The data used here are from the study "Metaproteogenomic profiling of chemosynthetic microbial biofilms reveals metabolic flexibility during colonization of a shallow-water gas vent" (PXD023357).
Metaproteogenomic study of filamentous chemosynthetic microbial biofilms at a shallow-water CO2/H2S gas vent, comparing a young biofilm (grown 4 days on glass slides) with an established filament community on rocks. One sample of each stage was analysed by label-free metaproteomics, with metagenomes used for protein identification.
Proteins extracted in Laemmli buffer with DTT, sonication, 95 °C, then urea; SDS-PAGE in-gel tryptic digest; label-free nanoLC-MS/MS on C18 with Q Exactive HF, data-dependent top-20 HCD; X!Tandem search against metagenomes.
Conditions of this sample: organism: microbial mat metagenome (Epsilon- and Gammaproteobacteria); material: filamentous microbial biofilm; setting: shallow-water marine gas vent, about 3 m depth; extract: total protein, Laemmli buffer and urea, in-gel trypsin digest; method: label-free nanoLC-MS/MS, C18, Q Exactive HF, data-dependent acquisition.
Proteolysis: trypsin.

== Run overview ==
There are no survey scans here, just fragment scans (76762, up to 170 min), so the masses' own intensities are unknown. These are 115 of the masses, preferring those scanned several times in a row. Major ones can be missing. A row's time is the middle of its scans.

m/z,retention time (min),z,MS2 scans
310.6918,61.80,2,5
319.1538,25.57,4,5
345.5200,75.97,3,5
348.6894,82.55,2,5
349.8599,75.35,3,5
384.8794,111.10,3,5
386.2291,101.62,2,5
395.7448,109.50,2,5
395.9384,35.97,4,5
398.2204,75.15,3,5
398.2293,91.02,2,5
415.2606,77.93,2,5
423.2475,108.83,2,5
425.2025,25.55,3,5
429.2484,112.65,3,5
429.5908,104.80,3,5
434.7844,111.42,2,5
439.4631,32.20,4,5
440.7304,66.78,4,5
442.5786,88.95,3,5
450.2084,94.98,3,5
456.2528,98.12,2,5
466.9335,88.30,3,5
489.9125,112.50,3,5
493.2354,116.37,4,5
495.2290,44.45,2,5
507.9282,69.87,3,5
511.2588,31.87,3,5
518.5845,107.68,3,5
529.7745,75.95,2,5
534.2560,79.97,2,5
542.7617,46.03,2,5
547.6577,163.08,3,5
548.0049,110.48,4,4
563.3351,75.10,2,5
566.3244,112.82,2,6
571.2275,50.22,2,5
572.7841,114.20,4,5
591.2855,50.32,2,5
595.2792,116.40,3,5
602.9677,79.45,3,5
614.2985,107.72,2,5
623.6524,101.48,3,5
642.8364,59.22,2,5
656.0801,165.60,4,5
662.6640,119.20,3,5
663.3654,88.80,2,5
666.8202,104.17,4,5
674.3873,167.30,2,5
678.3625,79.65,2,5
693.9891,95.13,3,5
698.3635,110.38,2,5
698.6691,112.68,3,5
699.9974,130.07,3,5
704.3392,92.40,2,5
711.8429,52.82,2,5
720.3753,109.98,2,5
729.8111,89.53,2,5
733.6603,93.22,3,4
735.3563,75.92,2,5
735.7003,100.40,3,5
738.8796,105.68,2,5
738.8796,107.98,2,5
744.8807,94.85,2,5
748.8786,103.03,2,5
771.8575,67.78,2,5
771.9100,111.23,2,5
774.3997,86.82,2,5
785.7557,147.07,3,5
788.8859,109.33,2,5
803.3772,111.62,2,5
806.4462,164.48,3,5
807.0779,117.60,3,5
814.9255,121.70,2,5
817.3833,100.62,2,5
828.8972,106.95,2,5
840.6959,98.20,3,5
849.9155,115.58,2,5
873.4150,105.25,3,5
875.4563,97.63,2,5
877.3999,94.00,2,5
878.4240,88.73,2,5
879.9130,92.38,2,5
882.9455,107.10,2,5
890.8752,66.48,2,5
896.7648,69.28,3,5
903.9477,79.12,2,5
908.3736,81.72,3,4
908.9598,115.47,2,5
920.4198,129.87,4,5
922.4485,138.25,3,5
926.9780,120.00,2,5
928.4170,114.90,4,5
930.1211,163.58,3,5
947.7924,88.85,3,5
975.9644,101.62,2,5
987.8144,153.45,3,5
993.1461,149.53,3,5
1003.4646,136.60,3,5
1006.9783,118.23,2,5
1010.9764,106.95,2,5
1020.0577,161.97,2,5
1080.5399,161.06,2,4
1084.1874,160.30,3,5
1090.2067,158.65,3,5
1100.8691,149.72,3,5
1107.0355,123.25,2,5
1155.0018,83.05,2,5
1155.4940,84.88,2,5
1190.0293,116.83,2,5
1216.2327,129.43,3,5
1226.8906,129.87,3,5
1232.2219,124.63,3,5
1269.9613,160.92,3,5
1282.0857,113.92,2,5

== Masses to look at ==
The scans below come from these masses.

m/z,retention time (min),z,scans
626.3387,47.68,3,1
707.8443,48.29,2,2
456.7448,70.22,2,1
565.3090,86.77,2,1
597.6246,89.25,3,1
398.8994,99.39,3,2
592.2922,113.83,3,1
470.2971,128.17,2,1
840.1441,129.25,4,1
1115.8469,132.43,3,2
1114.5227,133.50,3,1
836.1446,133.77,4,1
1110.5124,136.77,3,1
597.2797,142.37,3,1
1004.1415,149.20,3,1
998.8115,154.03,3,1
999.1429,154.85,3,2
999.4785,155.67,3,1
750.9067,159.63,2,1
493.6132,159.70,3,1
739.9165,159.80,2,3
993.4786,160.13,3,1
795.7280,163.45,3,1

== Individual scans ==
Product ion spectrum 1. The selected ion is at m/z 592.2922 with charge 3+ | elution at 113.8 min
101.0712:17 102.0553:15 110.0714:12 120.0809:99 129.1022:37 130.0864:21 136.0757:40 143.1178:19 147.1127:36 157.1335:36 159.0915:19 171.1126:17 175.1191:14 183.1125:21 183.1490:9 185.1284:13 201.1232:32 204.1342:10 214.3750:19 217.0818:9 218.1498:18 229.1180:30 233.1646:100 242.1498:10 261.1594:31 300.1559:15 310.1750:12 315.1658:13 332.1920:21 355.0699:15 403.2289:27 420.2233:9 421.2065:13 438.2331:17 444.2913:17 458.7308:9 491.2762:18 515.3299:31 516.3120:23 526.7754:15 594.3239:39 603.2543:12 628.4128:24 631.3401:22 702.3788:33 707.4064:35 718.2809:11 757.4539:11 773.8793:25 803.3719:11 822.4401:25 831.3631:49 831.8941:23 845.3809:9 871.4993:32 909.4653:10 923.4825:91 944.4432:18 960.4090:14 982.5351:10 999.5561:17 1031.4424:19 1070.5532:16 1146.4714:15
Putative peptide: LDAMRDELEADLANAK
Probability: 99%
Fragment ions: {"imm E": 102.0553, "y1-H2O": 129.1022, "y1-NH3": 130.0864, "y1": 147.1127, "a2": 201.1232, "y2": 218.1498, "b2": 229.1180, "b3": 300.1559, "y3-NH3": 315.1658, "y3": 332.1920, "y4": 403.2289, "y5": 516.3120, "y6": 631.3401, "y7": 702.3788, "y14^2": 773.8793, "a7": 803.3719, "b7": 831.3631, "b8": 944.4432}

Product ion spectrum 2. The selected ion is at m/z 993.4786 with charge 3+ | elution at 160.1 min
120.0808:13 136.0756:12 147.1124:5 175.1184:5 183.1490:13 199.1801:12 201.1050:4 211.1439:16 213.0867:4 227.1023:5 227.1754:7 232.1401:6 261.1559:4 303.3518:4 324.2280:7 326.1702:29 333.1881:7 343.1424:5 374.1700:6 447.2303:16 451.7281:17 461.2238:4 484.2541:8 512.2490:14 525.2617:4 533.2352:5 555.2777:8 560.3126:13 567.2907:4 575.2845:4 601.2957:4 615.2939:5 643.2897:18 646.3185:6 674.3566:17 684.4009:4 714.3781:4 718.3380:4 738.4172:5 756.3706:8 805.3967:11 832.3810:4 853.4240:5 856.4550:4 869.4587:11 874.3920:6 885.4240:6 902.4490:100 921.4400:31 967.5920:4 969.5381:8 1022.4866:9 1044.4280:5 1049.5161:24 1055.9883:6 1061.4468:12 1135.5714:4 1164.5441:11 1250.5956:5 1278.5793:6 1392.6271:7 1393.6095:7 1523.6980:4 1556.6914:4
Putative peptide: LLPLDWMPLSEQYNNDFPMNLNTGR
Probability: 99%
Fragment ions: {"imm F": 120.0808, "imm Y": 136.0756, "y1": 175.1184, "int. LP-CO": 183.1490, "a2": 199.1801, "int. LP": 211.1439, "b2": 227.1754, "y2": 232.1401, "b3": 324.2280, "int. PLD": 326.1702, "y3": 333.1881, "int. PMN": 343.1424, "y4": 447.2303, "y8^2": 451.7281, "int. PLDW": 512.2490, "y9^2": 525.2617, "int. PLSEQ": 555.2777, "y5": 560.3126, "int. PLDWM": 643.2897, "y6": 674.3566, "int. PLSEQY": 718.3380, "b6": 738.4172, "y7": 805.3967, "b7": 869.4587, "y8-NH3": 885.4240, "y8": 902.4490, "y9": 1049.5161, "y10": 1164.5441, "y11": 1278.5793, "y12": 1392.6271}

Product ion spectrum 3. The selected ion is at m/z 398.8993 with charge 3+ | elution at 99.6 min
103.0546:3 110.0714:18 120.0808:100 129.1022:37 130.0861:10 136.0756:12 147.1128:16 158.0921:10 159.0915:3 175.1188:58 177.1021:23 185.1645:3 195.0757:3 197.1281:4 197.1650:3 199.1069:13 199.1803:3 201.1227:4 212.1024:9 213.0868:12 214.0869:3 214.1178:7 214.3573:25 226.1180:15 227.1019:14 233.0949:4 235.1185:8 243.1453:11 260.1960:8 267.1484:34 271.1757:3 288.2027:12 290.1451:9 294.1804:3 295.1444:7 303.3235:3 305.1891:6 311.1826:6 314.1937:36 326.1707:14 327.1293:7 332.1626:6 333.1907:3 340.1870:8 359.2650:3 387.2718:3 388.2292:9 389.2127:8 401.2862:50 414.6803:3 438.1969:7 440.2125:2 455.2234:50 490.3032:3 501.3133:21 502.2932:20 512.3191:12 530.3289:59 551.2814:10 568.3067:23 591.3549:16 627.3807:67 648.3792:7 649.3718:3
Putative peptide: KNPDIPELLR
Probability: 99%
Fragment ions: {"y1-NH3": 158.0921, "y1": 175.1188, "int. PE-CO": 199.1069, "int. NP": 212.1024, "int. PD": 213.0868, "b2-NH3": 226.1180, "int. PE": 227.1019, "b2": 243.1453, "y2-NH3": 271.1757, "y2": 288.2027, "y5-H2O^2": 305.1891, "y5^2": 314.1937, "int. PDI": 326.1707, "int. NPD": 327.1293, "int. IPE": 340.1870, "y3": 401.2862, "b4-NH3": 438.1969, "int. NPDI": 440.2125, "b4": 455.2234, "y4-H2O": 512.3191, "y4": 530.3289, "b5-NH3": 551.2814, "b5": 568.3067, "y5": 627.3807}

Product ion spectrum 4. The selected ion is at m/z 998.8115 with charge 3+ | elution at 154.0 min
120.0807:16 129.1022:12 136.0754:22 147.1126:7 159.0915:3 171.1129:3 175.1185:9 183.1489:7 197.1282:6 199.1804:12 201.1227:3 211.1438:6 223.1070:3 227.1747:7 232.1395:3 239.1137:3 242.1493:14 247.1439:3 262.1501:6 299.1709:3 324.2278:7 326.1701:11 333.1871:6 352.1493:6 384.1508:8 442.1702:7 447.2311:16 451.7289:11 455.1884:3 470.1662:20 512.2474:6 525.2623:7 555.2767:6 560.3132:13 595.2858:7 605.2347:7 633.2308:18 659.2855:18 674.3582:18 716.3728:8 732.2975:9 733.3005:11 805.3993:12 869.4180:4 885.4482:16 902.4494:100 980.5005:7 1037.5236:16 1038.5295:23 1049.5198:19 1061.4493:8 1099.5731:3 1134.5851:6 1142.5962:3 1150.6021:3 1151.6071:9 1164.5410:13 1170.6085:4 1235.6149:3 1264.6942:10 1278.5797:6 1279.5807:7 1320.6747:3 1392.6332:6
Compared with scan 2, the neutral mass is about 16.00 Da heavier. The peaks in common include that scan's y7, y8, y8^2, y9, y9^2, y10, y11 and y12. Shifted by that mass: scan 2's b7 to 885.4482.
Putative peptide: LLPLDWM(+15.99)PLSEQYNNDFPMNLNTGR
Probability: 99%
Fragment ions: {"imm F": 120.0807, "imm Y": 136.0754, "imm W": 159.0915, "y1": 175.1185, "int. LP-CO": 183.1489, "a2": 199.1804, "int. LS": 201.1227, "int. LP": 211.1438, "b2": 227.1747, "y2": 232.1395, "b3": 324.2278, "int. PLD": 326.1701, "y3": 333.1871, "y4": 447.2311, "y8^2": 451.7289, "int. PLDW": 512.2474, "y9^2": 525.2623, "int. PLSEQ": 555.2767, "y5": 560.3132, "int. PLDWM(+15.99)": 659.2855, "y6": 674.3582, "y7": 805.3993, "b7": 885.4482, "y8": 902.4494, "y9": 1049.5198, "y10": 1164.5410, "y11": 1278.5797, "y11+i": 1279.5807, "y12": 1392.6332}

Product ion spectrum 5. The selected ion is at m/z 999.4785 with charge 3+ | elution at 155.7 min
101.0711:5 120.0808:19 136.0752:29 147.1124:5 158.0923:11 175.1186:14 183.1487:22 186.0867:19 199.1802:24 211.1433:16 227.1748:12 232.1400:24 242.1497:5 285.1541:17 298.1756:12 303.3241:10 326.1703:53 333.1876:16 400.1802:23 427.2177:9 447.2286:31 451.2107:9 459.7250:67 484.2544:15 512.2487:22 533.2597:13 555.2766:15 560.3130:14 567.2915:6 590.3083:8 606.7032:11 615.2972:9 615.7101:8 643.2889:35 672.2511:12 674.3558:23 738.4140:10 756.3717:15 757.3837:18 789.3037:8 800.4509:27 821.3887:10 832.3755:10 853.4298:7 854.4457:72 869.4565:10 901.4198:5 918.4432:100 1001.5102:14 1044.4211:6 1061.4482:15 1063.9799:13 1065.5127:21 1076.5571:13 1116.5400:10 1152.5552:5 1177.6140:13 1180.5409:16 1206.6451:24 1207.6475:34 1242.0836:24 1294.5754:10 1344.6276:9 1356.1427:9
Putative peptide: LLPLDWMPLSEQYNNDFPM(+15.99)NLNTGR picked at isotope +2
Probability: 95%
Fragment ions: {"imm Q": 101.0711, "imm F": 120.0808, "imm Y": 136.0752, "y1-NH3": 158.0923, "y1": 175.1186, "int. LP-CO": 183.1487, "a2": 199.1802, "int. LP": 211.1433, "b2": 227.1748, "y2": 232.1400, "int. PLS": 298.1756, "int. PLD": 326.1703, "y3": 333.1876, "int. PLSE": 427.2177, "y4": 447.2286, "y8-NH3^2": 451.2107, "y8^2": 459.7250, "int. PLDW": 512.2487, "y9^2": 533.2597, "int. PLSEQ": 555.2766, "y5": 560.3130, "int. PLDWM": 643.2889, "y6": 674.3558, "b6": 738.4140, "y7": 821.3887, "y8-CH4SO": 854.4457, "b7": 869.4565, "y8-NH3": 901.4198, "y8": 918.4432, "y9-CH4SO": 1001.5102, "y9": 1065.5127, "y10-CH4SO": 1116.5400, "y10": 1180.5409, "y11": 1294.5754, "y12-CH4SO": 1344.6276}

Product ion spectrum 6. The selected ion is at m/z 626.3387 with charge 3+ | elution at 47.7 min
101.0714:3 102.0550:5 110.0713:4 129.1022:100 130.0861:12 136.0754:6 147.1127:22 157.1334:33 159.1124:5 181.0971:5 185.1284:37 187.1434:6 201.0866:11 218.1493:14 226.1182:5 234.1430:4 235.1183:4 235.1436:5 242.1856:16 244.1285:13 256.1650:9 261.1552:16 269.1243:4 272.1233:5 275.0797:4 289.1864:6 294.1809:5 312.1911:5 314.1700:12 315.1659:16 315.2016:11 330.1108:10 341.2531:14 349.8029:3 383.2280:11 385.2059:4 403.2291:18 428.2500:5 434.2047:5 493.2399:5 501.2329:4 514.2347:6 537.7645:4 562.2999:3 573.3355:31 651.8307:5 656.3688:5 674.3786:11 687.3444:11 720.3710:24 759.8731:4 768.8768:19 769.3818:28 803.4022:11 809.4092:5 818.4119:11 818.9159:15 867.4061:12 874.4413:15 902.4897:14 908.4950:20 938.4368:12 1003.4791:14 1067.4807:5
Putative peptide: LKVYAGAEHPHTAQINK
Probability: 85%
Fragment ions: {"imm Q": 101.0714, "imm E": 102.0550, "imm H": 110.0713, "y1-H2O": 129.1022, "y1-NH3": 130.0861, "imm Y": 136.0754, "y1": 147.1127, "b2": 242.1856, "y2-NH3": 244.1285, "y2": 261.1552, "b3": 341.2531, "y5": 573.3355, "y12^2": 651.8307, "y6-H2O": 656.3688, "y6": 674.3786, "y13^2": 687.3444, "y14-H2O^2": 759.8731, "y14^2": 768.8768, "y14^2+i": 769.3818, "y15-H2O^2": 809.4092, "y15^2": 818.4119, "y15^2+i": 818.9159, "y8": 908.4950}

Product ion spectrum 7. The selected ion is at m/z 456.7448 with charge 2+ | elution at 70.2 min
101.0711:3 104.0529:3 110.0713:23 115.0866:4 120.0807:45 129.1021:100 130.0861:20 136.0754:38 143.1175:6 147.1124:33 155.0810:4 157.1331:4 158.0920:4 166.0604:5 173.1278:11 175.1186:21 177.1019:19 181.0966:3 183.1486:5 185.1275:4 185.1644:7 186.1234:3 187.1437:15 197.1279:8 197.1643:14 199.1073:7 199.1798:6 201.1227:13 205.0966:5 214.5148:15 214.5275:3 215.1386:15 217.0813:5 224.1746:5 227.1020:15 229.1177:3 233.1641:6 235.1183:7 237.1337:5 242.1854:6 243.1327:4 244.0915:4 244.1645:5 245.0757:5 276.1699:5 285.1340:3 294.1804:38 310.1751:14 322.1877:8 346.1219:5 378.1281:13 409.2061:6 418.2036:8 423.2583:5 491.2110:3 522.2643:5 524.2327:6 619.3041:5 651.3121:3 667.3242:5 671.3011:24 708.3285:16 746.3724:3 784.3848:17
Putative peptide: KIFDDFK
Probability: 99%
Fragment ions: {"imm F": 120.0807, "y1-H2O": 129.1021, "y1-NH3": 130.0861, "y1": 147.1124, "b2-H2O": 224.1746, "b2": 242.1854, "y2-H2O": 276.1699, "y2": 294.1804, "int. FDD": 378.1281, "y3": 409.2061, "int. IFDD": 491.2110, "y4": 524.2327, "b5": 619.3041, "y5": 671.3011, "y6": 784.3848}

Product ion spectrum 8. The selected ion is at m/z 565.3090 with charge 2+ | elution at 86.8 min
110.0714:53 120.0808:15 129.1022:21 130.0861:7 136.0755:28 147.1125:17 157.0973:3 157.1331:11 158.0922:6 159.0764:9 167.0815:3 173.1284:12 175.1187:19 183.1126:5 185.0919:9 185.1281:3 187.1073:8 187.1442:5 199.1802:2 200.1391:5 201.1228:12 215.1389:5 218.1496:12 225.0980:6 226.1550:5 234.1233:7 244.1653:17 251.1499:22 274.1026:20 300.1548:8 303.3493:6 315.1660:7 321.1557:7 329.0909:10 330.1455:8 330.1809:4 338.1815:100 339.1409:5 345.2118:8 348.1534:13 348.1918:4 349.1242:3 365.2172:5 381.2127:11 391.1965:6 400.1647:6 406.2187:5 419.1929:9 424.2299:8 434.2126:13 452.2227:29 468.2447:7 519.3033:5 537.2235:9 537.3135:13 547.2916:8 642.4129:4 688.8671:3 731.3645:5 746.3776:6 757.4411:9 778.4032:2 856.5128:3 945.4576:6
Putative peptide: TGDVDAILTPK
Probability: 90%
Fragment ions: {"y1-H2O": 129.1022, "y1-NH3": 130.0861, "y1": 147.1125, "b2": 159.0764, "y2-H2O": 226.1550, "y2": 244.1653, "b3": 274.1026, "y3": 345.2118, "y6": 642.4129, "y7": 757.4411, "y8": 856.5128}

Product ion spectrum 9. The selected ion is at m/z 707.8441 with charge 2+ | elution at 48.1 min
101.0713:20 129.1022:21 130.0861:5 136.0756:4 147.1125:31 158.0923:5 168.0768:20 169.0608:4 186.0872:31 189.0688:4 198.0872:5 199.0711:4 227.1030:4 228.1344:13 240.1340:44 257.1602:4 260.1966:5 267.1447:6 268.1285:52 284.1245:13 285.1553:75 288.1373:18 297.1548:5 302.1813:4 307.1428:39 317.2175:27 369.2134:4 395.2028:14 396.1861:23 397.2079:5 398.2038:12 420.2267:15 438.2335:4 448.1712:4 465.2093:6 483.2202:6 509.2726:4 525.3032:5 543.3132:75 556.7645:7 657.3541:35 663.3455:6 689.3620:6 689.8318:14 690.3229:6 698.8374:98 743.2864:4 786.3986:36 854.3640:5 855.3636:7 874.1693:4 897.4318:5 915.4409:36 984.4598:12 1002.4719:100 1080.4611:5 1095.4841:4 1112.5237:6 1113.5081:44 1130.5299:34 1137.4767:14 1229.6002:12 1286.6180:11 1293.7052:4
Putative peptide: not identified

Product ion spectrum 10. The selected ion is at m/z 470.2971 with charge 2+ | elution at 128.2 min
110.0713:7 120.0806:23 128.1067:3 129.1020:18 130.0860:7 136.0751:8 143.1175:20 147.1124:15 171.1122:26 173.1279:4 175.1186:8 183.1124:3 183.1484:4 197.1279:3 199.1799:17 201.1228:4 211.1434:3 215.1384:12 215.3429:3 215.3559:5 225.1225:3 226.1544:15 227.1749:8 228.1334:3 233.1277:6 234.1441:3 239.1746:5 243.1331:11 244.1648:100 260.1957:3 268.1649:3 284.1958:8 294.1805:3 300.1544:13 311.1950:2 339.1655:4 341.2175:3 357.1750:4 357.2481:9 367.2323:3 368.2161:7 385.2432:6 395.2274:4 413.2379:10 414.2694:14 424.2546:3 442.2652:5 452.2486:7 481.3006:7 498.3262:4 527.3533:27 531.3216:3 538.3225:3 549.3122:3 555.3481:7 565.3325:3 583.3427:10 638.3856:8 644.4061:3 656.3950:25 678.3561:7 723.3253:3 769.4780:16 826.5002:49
Putative peptide: LGLELGLPK
Probability: 99%
Fragment ions: {"y1-H2O": 129.1020, "y1-NH3": 130.0860, "a2": 143.1175, "y1": 147.1124, "b2": 171.1122, "int. LP-CO": 183.1484, "int. LP": 211.1434, "int. LE-CO": 215.1384, "int. LE-H2O": 225.1225, "y2-H2O": 226.1544, "int. LE": 243.1331, "y2": 244.1648, "int. GLP": 268.1649, "b3": 284.1958, "int. GLE": 300.1544, "y3": 357.2481, "y7^2": 385.2432, "b4-H2O": 395.2274, "b4": 413.2379, "y4": 414.2694, "y5": 527.3533, "a6": 555.3481, "b6-H2O": 565.3325, "b6": 583.3427, "y6-H2O": 638.3856, "y6": 656.3950, "y7": 769.4780, "y8": 826.5002}

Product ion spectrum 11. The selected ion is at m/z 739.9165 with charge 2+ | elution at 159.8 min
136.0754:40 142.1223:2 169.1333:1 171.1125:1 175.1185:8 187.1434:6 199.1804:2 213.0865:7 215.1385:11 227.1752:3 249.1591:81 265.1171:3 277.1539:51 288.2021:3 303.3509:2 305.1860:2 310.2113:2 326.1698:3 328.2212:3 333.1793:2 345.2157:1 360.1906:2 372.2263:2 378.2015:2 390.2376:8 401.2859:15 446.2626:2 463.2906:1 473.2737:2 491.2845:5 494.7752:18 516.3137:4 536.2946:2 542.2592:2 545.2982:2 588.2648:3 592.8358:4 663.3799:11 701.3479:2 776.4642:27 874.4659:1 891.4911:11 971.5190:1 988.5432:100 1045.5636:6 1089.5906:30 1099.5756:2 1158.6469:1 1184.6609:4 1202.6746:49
Putative peptide: YILTPDIFDILR
Probability: 99%
Fragment ions: {"imm Y": 136.0754, "y1": 175.1185, "int. LT-CO": 187.1434, "int. IL-CO": 199.1804, "int. PD": 213.0865, "int. LT": 215.1385, "int. IL": 227.1752, "a2": 249.1591, "b2": 277.1539, "y2": 288.2021, "int. ILT-H2O": 310.2113, "int. PDI": 326.1698, "int. ILT": 328.2212, "b3-H2O": 372.2263, "b3": 390.2376, "y3": 401.2859, "a4": 463.2906, "b4-H2O": 473.2737, "b4": 491.2845, "y8^2": 494.7752, "y4": 516.3137, "y9-H2O^2": 536.2946, "y9^2": 545.2982, "int. PDIFD": 588.2648, "y10-H2O^2": 592.8358, "y5": 663.3799, "int. PDIFDI": 701.3479, "y6": 776.4642, "y7-NH3": 874.4659, "y7": 891.4911, "y8-NH3": 971.5190, "y8": 988.5432, "y9": 1089.5906, "y10-H2O": 1184.6609, "y10": 1202.6746}

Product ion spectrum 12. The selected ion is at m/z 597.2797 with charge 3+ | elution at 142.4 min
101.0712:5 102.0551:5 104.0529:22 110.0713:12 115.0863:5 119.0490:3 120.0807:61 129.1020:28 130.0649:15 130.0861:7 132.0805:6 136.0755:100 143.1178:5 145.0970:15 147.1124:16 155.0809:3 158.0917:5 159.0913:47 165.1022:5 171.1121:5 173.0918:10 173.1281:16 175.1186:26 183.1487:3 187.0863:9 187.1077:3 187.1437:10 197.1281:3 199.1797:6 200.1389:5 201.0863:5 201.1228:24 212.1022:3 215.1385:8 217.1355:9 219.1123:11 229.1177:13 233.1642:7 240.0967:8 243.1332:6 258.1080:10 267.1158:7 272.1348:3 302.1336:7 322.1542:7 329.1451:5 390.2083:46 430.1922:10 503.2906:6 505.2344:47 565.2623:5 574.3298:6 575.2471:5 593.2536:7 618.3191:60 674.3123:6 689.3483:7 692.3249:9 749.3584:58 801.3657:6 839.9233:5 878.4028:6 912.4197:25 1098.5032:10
Putative peptide: unknown

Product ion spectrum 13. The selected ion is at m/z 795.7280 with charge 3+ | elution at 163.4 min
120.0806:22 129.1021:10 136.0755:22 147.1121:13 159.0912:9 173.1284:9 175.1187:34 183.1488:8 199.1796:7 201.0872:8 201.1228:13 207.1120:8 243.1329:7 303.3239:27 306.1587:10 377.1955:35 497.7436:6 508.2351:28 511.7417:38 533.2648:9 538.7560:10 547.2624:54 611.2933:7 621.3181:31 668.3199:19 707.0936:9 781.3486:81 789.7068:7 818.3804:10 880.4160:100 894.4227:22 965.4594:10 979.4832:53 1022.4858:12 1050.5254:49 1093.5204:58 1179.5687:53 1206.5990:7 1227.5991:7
Putative peptide: GQLGHC(+57.02)LGAAGAIEAVVC(+57.02)LMAMR
Probability: 99%
Fragment ions: {"y1": 175.1187, "int. EA": 201.0872, "int. IE": 243.1329, "y2": 306.1587, "y3": 377.1955, "y4": 508.2351, "b11^2": 511.7417, "b12-NH3^2": 538.7560, "b12^2": 547.2624, "y5": 621.3181, "b14^2": 668.3199, "y6": 781.3486, "y7": 880.4160, "b9": 894.4227, "b10": 965.4594, "y8": 979.4832, "b11": 1022.4858, "y9": 1050.5254, "b12": 1093.5204, "y10": 1179.5687, "b13": 1206.5990}

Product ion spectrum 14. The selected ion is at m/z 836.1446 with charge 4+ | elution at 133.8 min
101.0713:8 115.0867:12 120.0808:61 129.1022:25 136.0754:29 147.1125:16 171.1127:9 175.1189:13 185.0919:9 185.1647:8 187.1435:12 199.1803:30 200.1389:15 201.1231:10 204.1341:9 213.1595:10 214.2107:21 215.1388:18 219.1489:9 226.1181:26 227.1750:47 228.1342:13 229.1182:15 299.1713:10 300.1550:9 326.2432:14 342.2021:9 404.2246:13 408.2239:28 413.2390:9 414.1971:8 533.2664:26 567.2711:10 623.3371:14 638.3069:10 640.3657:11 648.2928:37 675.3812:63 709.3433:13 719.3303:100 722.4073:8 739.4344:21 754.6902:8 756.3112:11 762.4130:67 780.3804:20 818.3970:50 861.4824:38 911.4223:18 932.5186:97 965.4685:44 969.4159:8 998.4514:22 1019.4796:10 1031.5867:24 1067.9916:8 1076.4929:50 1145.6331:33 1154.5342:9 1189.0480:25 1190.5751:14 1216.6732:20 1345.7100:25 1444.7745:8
Putative peptide: unassigned

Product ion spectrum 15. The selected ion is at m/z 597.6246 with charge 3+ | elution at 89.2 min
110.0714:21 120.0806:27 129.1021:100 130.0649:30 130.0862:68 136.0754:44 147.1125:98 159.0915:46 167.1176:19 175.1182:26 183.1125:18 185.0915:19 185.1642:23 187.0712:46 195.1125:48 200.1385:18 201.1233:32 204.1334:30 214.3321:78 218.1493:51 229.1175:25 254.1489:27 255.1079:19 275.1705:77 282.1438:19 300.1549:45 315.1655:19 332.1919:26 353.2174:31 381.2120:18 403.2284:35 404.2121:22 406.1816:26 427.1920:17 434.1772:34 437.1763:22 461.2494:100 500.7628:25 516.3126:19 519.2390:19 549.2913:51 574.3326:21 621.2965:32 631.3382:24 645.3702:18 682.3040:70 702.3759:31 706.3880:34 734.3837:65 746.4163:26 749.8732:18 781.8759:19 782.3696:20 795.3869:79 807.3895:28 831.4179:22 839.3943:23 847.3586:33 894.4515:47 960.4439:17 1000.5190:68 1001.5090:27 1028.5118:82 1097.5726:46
Relative to scan 1, the neutral mass is about 16.00 Da heavier. Recurring here: scan 1's b3, y1, y2, y3, y4, y5, y6 and y7. Moved by the same mass, divided by the ion's charge: that scan's b7 to 847.3586, b8 to 960.4439, y14^2 to 781.8759.
Putative peptide: LDAM(+15.99)RDELEADLANAK
Probability: 99%
Fragment ions: {"y1-H2O": 129.1021, "y1-NH3": 130.0862, "y1": 147.1125, "y2-H2O": 200.1385, "a2": 201.1233, "y2": 218.1493, "b2": 229.1175, "b3-H2O": 282.1438, "b3": 300.1549, "y3-NH3": 315.1655, "y3": 332.1919, "y4": 403.2284, "y5": 516.3126, "y6": 631.3382, "y7": 702.3759, "y14-CH4SO^2": 749.8732, "y14^2": 781.8759, "y15-CH4SO^2": 807.3895, "y8": 831.4179, "y15^2": 839.3943, "b7": 847.3586, "b8": 960.4439}

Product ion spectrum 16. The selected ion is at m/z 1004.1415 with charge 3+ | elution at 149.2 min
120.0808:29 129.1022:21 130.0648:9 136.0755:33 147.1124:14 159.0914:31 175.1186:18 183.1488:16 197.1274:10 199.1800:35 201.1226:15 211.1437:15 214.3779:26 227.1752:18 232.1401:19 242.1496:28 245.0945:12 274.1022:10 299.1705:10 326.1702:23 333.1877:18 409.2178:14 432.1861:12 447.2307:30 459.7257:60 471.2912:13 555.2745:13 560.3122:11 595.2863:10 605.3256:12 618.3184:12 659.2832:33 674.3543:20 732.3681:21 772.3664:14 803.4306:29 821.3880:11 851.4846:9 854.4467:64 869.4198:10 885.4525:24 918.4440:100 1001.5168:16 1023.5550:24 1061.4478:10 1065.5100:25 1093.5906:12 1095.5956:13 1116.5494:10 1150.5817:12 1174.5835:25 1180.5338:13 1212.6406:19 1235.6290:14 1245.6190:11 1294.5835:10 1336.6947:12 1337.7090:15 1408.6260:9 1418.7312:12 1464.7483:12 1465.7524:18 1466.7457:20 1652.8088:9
Compared with scan 4, the neutral mass is about 15.99 Da heavier. Recurring here: that scan's b2, b7, y1, y2, y3, y4, y5 and y6. Moved by the same mass, divided by the ion's charge: scan 4's y7 to 821.3880, y8 to 918.4440, y8^2 to 459.7257, y9 to 1065.5100, y10 to 1180.5338.
Putative peptide: LLPLDWM(+15.99)PLSEQYNNDFPM(+15.99)NLNTGR
Probability: 99%
Fragment ions: {"imm F": 120.0808, "imm Y": 136.0755, "imm W": 159.0914, "y1": 175.1186, "int. LP-CO": 183.1488, "a2": 199.1800, "int. LS": 201.1226, "int. LP": 211.1437, "b2": 227.1752, "y2": 232.1401, "int. M(+15.99)P": 245.0945, "int. PLD": 326.1702, "y3": 333.1877, "y4": 447.2307, "y8^2": 459.7257, "int. PLSEQ": 555.2745, "y5": 560.3122, "int. PLDWM(+15.99)": 659.2832, "y6": 674.3543, "y7": 821.3880, "y8-CH4SO": 854.4467, "b7": 885.4525, "y8": 918.4440, "y9-CH4SO": 1001.5168, "y9": 1065.5100, "b9": 1095.5956, "y10": 1180.5338, "y11": 1294.5835, "y12": 1408.6260}

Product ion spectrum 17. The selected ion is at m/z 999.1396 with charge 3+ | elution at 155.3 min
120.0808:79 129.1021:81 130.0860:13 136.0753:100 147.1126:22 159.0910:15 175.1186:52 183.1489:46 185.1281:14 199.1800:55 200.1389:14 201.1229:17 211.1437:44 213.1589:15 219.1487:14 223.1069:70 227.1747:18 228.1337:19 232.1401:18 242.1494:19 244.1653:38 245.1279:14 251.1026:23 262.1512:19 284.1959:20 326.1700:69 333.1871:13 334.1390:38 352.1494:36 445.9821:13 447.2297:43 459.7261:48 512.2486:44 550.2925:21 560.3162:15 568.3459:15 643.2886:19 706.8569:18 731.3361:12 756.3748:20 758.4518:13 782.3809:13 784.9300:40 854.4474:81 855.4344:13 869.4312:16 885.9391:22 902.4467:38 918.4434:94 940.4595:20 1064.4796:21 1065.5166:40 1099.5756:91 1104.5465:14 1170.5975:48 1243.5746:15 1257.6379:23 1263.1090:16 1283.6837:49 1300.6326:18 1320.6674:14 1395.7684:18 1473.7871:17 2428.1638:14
Putative peptide: LLPLDWMPLSEQYN(+0.98)NDFPM(+15.99)NLNTGR
Probability: 25%
Next best: LLPLDWMPLSEQYNN(+0.98)DFPM(+15.99)NLNTGR [20%]; LLPLDWMPLSEQYNNDFPM(+15.99)NLNTGR picked at isotope +1 [20%]; LLPLDWMPLSEQ(+0.98)YNNDFPM(+15.99)NLNTGR [15%]
Fragment ions under the best match: {"imm F": 120.0808, "imm Y": 136.0753, "imm W": 159.0910, "y1": 175.1186, "a2": 199.1800, "b2": 227.1747, "y2": 232.1401, "int. PLD": 326.1700, "y3": 333.1871, "y4": 447.2297, "y8^2": 459.7261, "int. PLDW": 512.2486, "y5": 560.3162, "int. PLDWM": 643.2886, "y8-CH4SO": 854.4474, "y8": 918.4434, "y9": 1065.5166}

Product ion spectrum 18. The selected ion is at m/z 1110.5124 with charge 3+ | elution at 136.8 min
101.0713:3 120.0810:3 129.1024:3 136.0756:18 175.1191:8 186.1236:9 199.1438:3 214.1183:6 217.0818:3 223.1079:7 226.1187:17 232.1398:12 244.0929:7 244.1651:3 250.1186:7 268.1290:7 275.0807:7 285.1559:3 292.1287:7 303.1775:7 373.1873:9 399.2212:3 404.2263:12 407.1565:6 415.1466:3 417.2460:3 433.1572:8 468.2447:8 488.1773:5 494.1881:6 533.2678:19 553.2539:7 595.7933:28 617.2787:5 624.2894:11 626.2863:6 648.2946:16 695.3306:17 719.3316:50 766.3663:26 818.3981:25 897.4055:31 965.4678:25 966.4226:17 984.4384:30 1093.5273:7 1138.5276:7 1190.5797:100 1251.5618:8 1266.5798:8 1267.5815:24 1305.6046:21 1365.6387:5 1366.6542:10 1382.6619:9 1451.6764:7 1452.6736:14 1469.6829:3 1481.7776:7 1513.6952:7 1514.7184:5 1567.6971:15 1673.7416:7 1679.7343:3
Putative peptide: NVAMHAAAMSPSTLSYQDFDPQFVADETAGR picked at isotope +2
Probability: 90%
Fragment ions: {"imm Q": 101.0713, "imm F": 120.0810, "imm Y": 136.0756, "y1": 175.1191, "a2": 186.1236, "b2": 214.1183, "int. PQ": 226.1187, "y2": 232.1398, "int. QD": 244.0929, "b3-NH3": 268.1290, "b3": 285.1559, "int. YQ": 292.1287, "y3": 303.1775, "int. PQF": 373.1873, "int. PSTL": 399.2212, "y4": 404.2263, "int. YQD": 407.1565, "int. SYQD": 494.1881, "y5": 533.2678, "b5": 553.2539, "y11^2": 595.7933, "b6": 624.2894, "b13-H2O^2": 626.2863, "y6": 648.2946, "b7": 695.3306, "y7": 719.3316, "b8": 766.3663, "y8": 818.3981, "b9": 897.4055, "y9": 965.4678, "b10-H2O": 966.4226, "b10": 984.4384, "y10": 1093.5273, "y11": 1190.5797, "b13-H2O": 1251.5618, "y12": 1305.6046, "b14-NH3": 1365.6387, "b14": 1382.6619, "b15-H2O": 1451.6764, "y13": 1452.6736, "b15": 1469.6829, "y14": 1567.6971}

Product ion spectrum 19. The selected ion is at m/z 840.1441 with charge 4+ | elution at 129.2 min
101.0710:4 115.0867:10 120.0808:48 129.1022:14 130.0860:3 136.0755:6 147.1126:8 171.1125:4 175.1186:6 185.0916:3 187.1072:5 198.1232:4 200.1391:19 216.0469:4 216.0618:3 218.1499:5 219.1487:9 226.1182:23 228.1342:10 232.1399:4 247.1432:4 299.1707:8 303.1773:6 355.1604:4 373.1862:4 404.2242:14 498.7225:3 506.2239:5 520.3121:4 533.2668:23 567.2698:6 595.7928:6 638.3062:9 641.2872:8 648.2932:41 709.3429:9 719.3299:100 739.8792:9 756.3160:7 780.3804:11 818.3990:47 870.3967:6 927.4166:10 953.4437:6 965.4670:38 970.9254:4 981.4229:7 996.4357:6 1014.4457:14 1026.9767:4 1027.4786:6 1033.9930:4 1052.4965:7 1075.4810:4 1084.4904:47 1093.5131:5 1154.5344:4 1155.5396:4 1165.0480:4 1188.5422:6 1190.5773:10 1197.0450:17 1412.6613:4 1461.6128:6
Putative peptide: none found

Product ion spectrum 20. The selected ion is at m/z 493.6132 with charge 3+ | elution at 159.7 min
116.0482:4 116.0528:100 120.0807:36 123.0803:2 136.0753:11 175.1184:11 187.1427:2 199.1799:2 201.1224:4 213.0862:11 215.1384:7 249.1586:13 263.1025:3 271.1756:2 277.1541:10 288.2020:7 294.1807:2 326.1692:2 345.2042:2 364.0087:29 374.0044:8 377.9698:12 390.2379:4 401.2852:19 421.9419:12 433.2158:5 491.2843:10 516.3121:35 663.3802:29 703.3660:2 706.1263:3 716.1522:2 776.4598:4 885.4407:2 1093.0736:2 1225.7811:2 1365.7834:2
Same neutral mass as scan 11, at another charge and at about the same time. The peaks in common include that scan's b3, b4, y1, y2, y3, y4, y5 and y6.
Putative peptide: YILTPDIFDILR
Probability: 99%
Fragment ions: {"imm F": 120.0807, "imm Y": 136.0753, "y1": 175.1184, "int. LT-CO": 187.1427, "int. PD": 213.0862, "int. LT": 215.1384, "a2": 249.1586, "int. FD": 263.1025, "y2-NH3": 271.1756, "b2": 277.1541, "y2": 288.2020, "int. PDI": 326.1692, "b3": 390.2379, "y3": 401.2852, "b4": 491.2843, "y4": 516.3121, "y5": 663.3802, "b6": 703.3660, "y6": 776.4598}

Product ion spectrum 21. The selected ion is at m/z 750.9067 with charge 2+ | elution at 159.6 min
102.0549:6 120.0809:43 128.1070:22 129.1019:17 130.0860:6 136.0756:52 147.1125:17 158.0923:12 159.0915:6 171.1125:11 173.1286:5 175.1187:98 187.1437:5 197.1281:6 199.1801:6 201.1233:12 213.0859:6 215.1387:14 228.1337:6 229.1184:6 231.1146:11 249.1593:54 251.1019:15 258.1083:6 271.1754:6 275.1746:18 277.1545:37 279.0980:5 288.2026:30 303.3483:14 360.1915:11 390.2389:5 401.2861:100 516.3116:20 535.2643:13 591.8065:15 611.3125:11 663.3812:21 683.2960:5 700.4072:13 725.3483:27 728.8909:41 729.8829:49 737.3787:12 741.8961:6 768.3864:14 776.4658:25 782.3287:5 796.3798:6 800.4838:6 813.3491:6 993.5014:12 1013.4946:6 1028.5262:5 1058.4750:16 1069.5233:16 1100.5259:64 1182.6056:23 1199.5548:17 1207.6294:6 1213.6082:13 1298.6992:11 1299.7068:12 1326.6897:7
Relative to scan 11, this peptide measures about 21.98 Da heavier. Shared peaks include scan 11's b2, b3, y1, y2, y3, y4, y5 and y6.
Putative peptide: YILTPDIFDILR + a sodium ion in place of a proton (+21.982 Da) (site open)
Probability: 90%
Fragment ions: {"imm F": 120.0809, "imm Y": 136.0756, "y1-NH3": 158.0923, "y1": 175.1187, "int. LT-CO": 187.1437, "int. LT-H2O": 197.1281, "int. DI-CO": 201.1233, "int. LT": 215.1387, "int. DI": 229.1184, "a2": 249.1593, "int. D(+21.98)I": 251.1019, "y2-NH3": 271.1754, "b2": 277.1545, "y2": 288.2026, "b3": 390.2389, "y3": 401.2861, "y4": 516.3116, "y5": 663.3812, "b6": 725.3483, "parent-H2O^2": 741.8961, "y6": 776.4658, "y8-NH3": 993.5014, "b9": 1100.5259, "y10-NH3": 1207.6294, "b10": 1213.6082, "a11": 1298.6992, "a11+i": 1299.7068, "b11": 1326.6897}

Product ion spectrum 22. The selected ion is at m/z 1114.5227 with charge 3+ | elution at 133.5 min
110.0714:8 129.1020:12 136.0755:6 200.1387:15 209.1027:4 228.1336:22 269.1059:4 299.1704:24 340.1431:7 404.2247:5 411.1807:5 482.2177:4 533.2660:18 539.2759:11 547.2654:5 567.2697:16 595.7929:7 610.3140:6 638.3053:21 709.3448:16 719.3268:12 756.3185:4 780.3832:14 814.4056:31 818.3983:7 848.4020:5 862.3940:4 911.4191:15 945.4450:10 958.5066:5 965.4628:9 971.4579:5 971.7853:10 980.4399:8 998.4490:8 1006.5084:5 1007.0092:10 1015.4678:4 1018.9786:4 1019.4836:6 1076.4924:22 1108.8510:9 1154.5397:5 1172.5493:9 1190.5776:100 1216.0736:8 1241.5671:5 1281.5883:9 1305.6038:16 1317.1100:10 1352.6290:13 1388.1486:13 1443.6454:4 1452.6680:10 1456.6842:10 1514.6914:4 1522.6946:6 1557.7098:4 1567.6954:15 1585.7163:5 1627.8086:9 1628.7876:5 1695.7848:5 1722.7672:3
Putative peptide: unknown

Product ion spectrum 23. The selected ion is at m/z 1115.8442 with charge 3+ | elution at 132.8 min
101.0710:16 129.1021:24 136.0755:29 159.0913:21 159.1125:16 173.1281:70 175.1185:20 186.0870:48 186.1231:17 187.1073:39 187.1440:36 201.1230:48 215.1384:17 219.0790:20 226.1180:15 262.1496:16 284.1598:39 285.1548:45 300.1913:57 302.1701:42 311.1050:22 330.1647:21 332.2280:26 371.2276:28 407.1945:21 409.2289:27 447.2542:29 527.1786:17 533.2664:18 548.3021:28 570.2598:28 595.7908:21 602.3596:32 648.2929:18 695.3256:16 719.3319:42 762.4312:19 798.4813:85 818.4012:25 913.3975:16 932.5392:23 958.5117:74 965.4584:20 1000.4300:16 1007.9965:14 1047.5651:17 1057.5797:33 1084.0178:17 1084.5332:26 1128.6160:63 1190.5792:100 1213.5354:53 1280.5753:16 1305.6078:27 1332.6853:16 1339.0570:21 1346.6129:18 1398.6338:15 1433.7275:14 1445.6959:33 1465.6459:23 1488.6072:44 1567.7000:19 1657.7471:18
Putative peptide: NVAMHAAAM(+15.99)SPSTLSYQDFDPQFVADETAGR picked at isotope +2
Probability: 85%
Fragment ions: {"imm Q": 101.0710, "imm Y": 136.0755, "y1": 175.1185, "a2": 186.1231, "int. STL-H2O": 284.1598, "b3": 285.1548, "int. STL": 302.1701, "y5": 533.2664, "y11^2": 595.7908, "y6": 648.2929, "b7": 695.3256, "y7": 719.3319, "y8": 818.4012, "b9": 913.3975, "y9": 965.4584, "b10": 1000.4300, "y11": 1190.5792, "y23-H2O^2": 1280.5753, "y12": 1305.6078, "b14": 1398.6338, "y14": 1567.7000}

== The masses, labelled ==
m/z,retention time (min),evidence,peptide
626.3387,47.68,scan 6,LKVYAGAEHPHTAQINK
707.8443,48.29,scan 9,unlabelled
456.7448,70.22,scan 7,KIFDDFK
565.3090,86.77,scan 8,TGDVDAILTPK
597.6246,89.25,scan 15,LDAM(+15.99)RDELEADLANAK
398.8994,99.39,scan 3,KNPDIPELLR
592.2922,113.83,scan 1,LDAMRDELEADLANAK
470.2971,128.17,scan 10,LGLELGLPK
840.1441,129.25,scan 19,unlabelled
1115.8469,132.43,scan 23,NVAMHAAAM(+15.99)SPSTLSYQDFDPQFVADETAGR picked at isotope +2
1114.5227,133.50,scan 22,unlabelled
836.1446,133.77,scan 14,unlabelled
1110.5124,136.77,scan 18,NVAMHAAAMSPSTLSYQDFDPQFVADETAGR picked at isotope +2
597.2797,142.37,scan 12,unlabelled
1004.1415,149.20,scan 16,LLPLDWM(+15.99)PLSEQYNNDFPM(+15.99)NLNTGR
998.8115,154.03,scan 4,LLPLDWM(+15.99)PLSEQYNNDFPMNLNTGR
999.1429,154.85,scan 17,LLPLDWMPLSEQYN(+0.98)NDFPM(+15.99)NLNTGR (uncertain)
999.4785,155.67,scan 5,LLPLDWMPLSEQYNNDFPM(+15.99)NLNTGR picked at isotope +2
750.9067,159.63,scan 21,YILTPDIFDILR with a sodium ion in place of a proton (+21.982 Da) (unlocalised)
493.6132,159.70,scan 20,YILTPDIFDILR
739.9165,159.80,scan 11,YILTPDIFDILR
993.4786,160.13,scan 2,LLPLDWMPLSEQYNNDFPMNLNTGR
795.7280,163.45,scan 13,GQLGHC(+57.02)LGAAGAIEAVVC(+57.02)LMAMR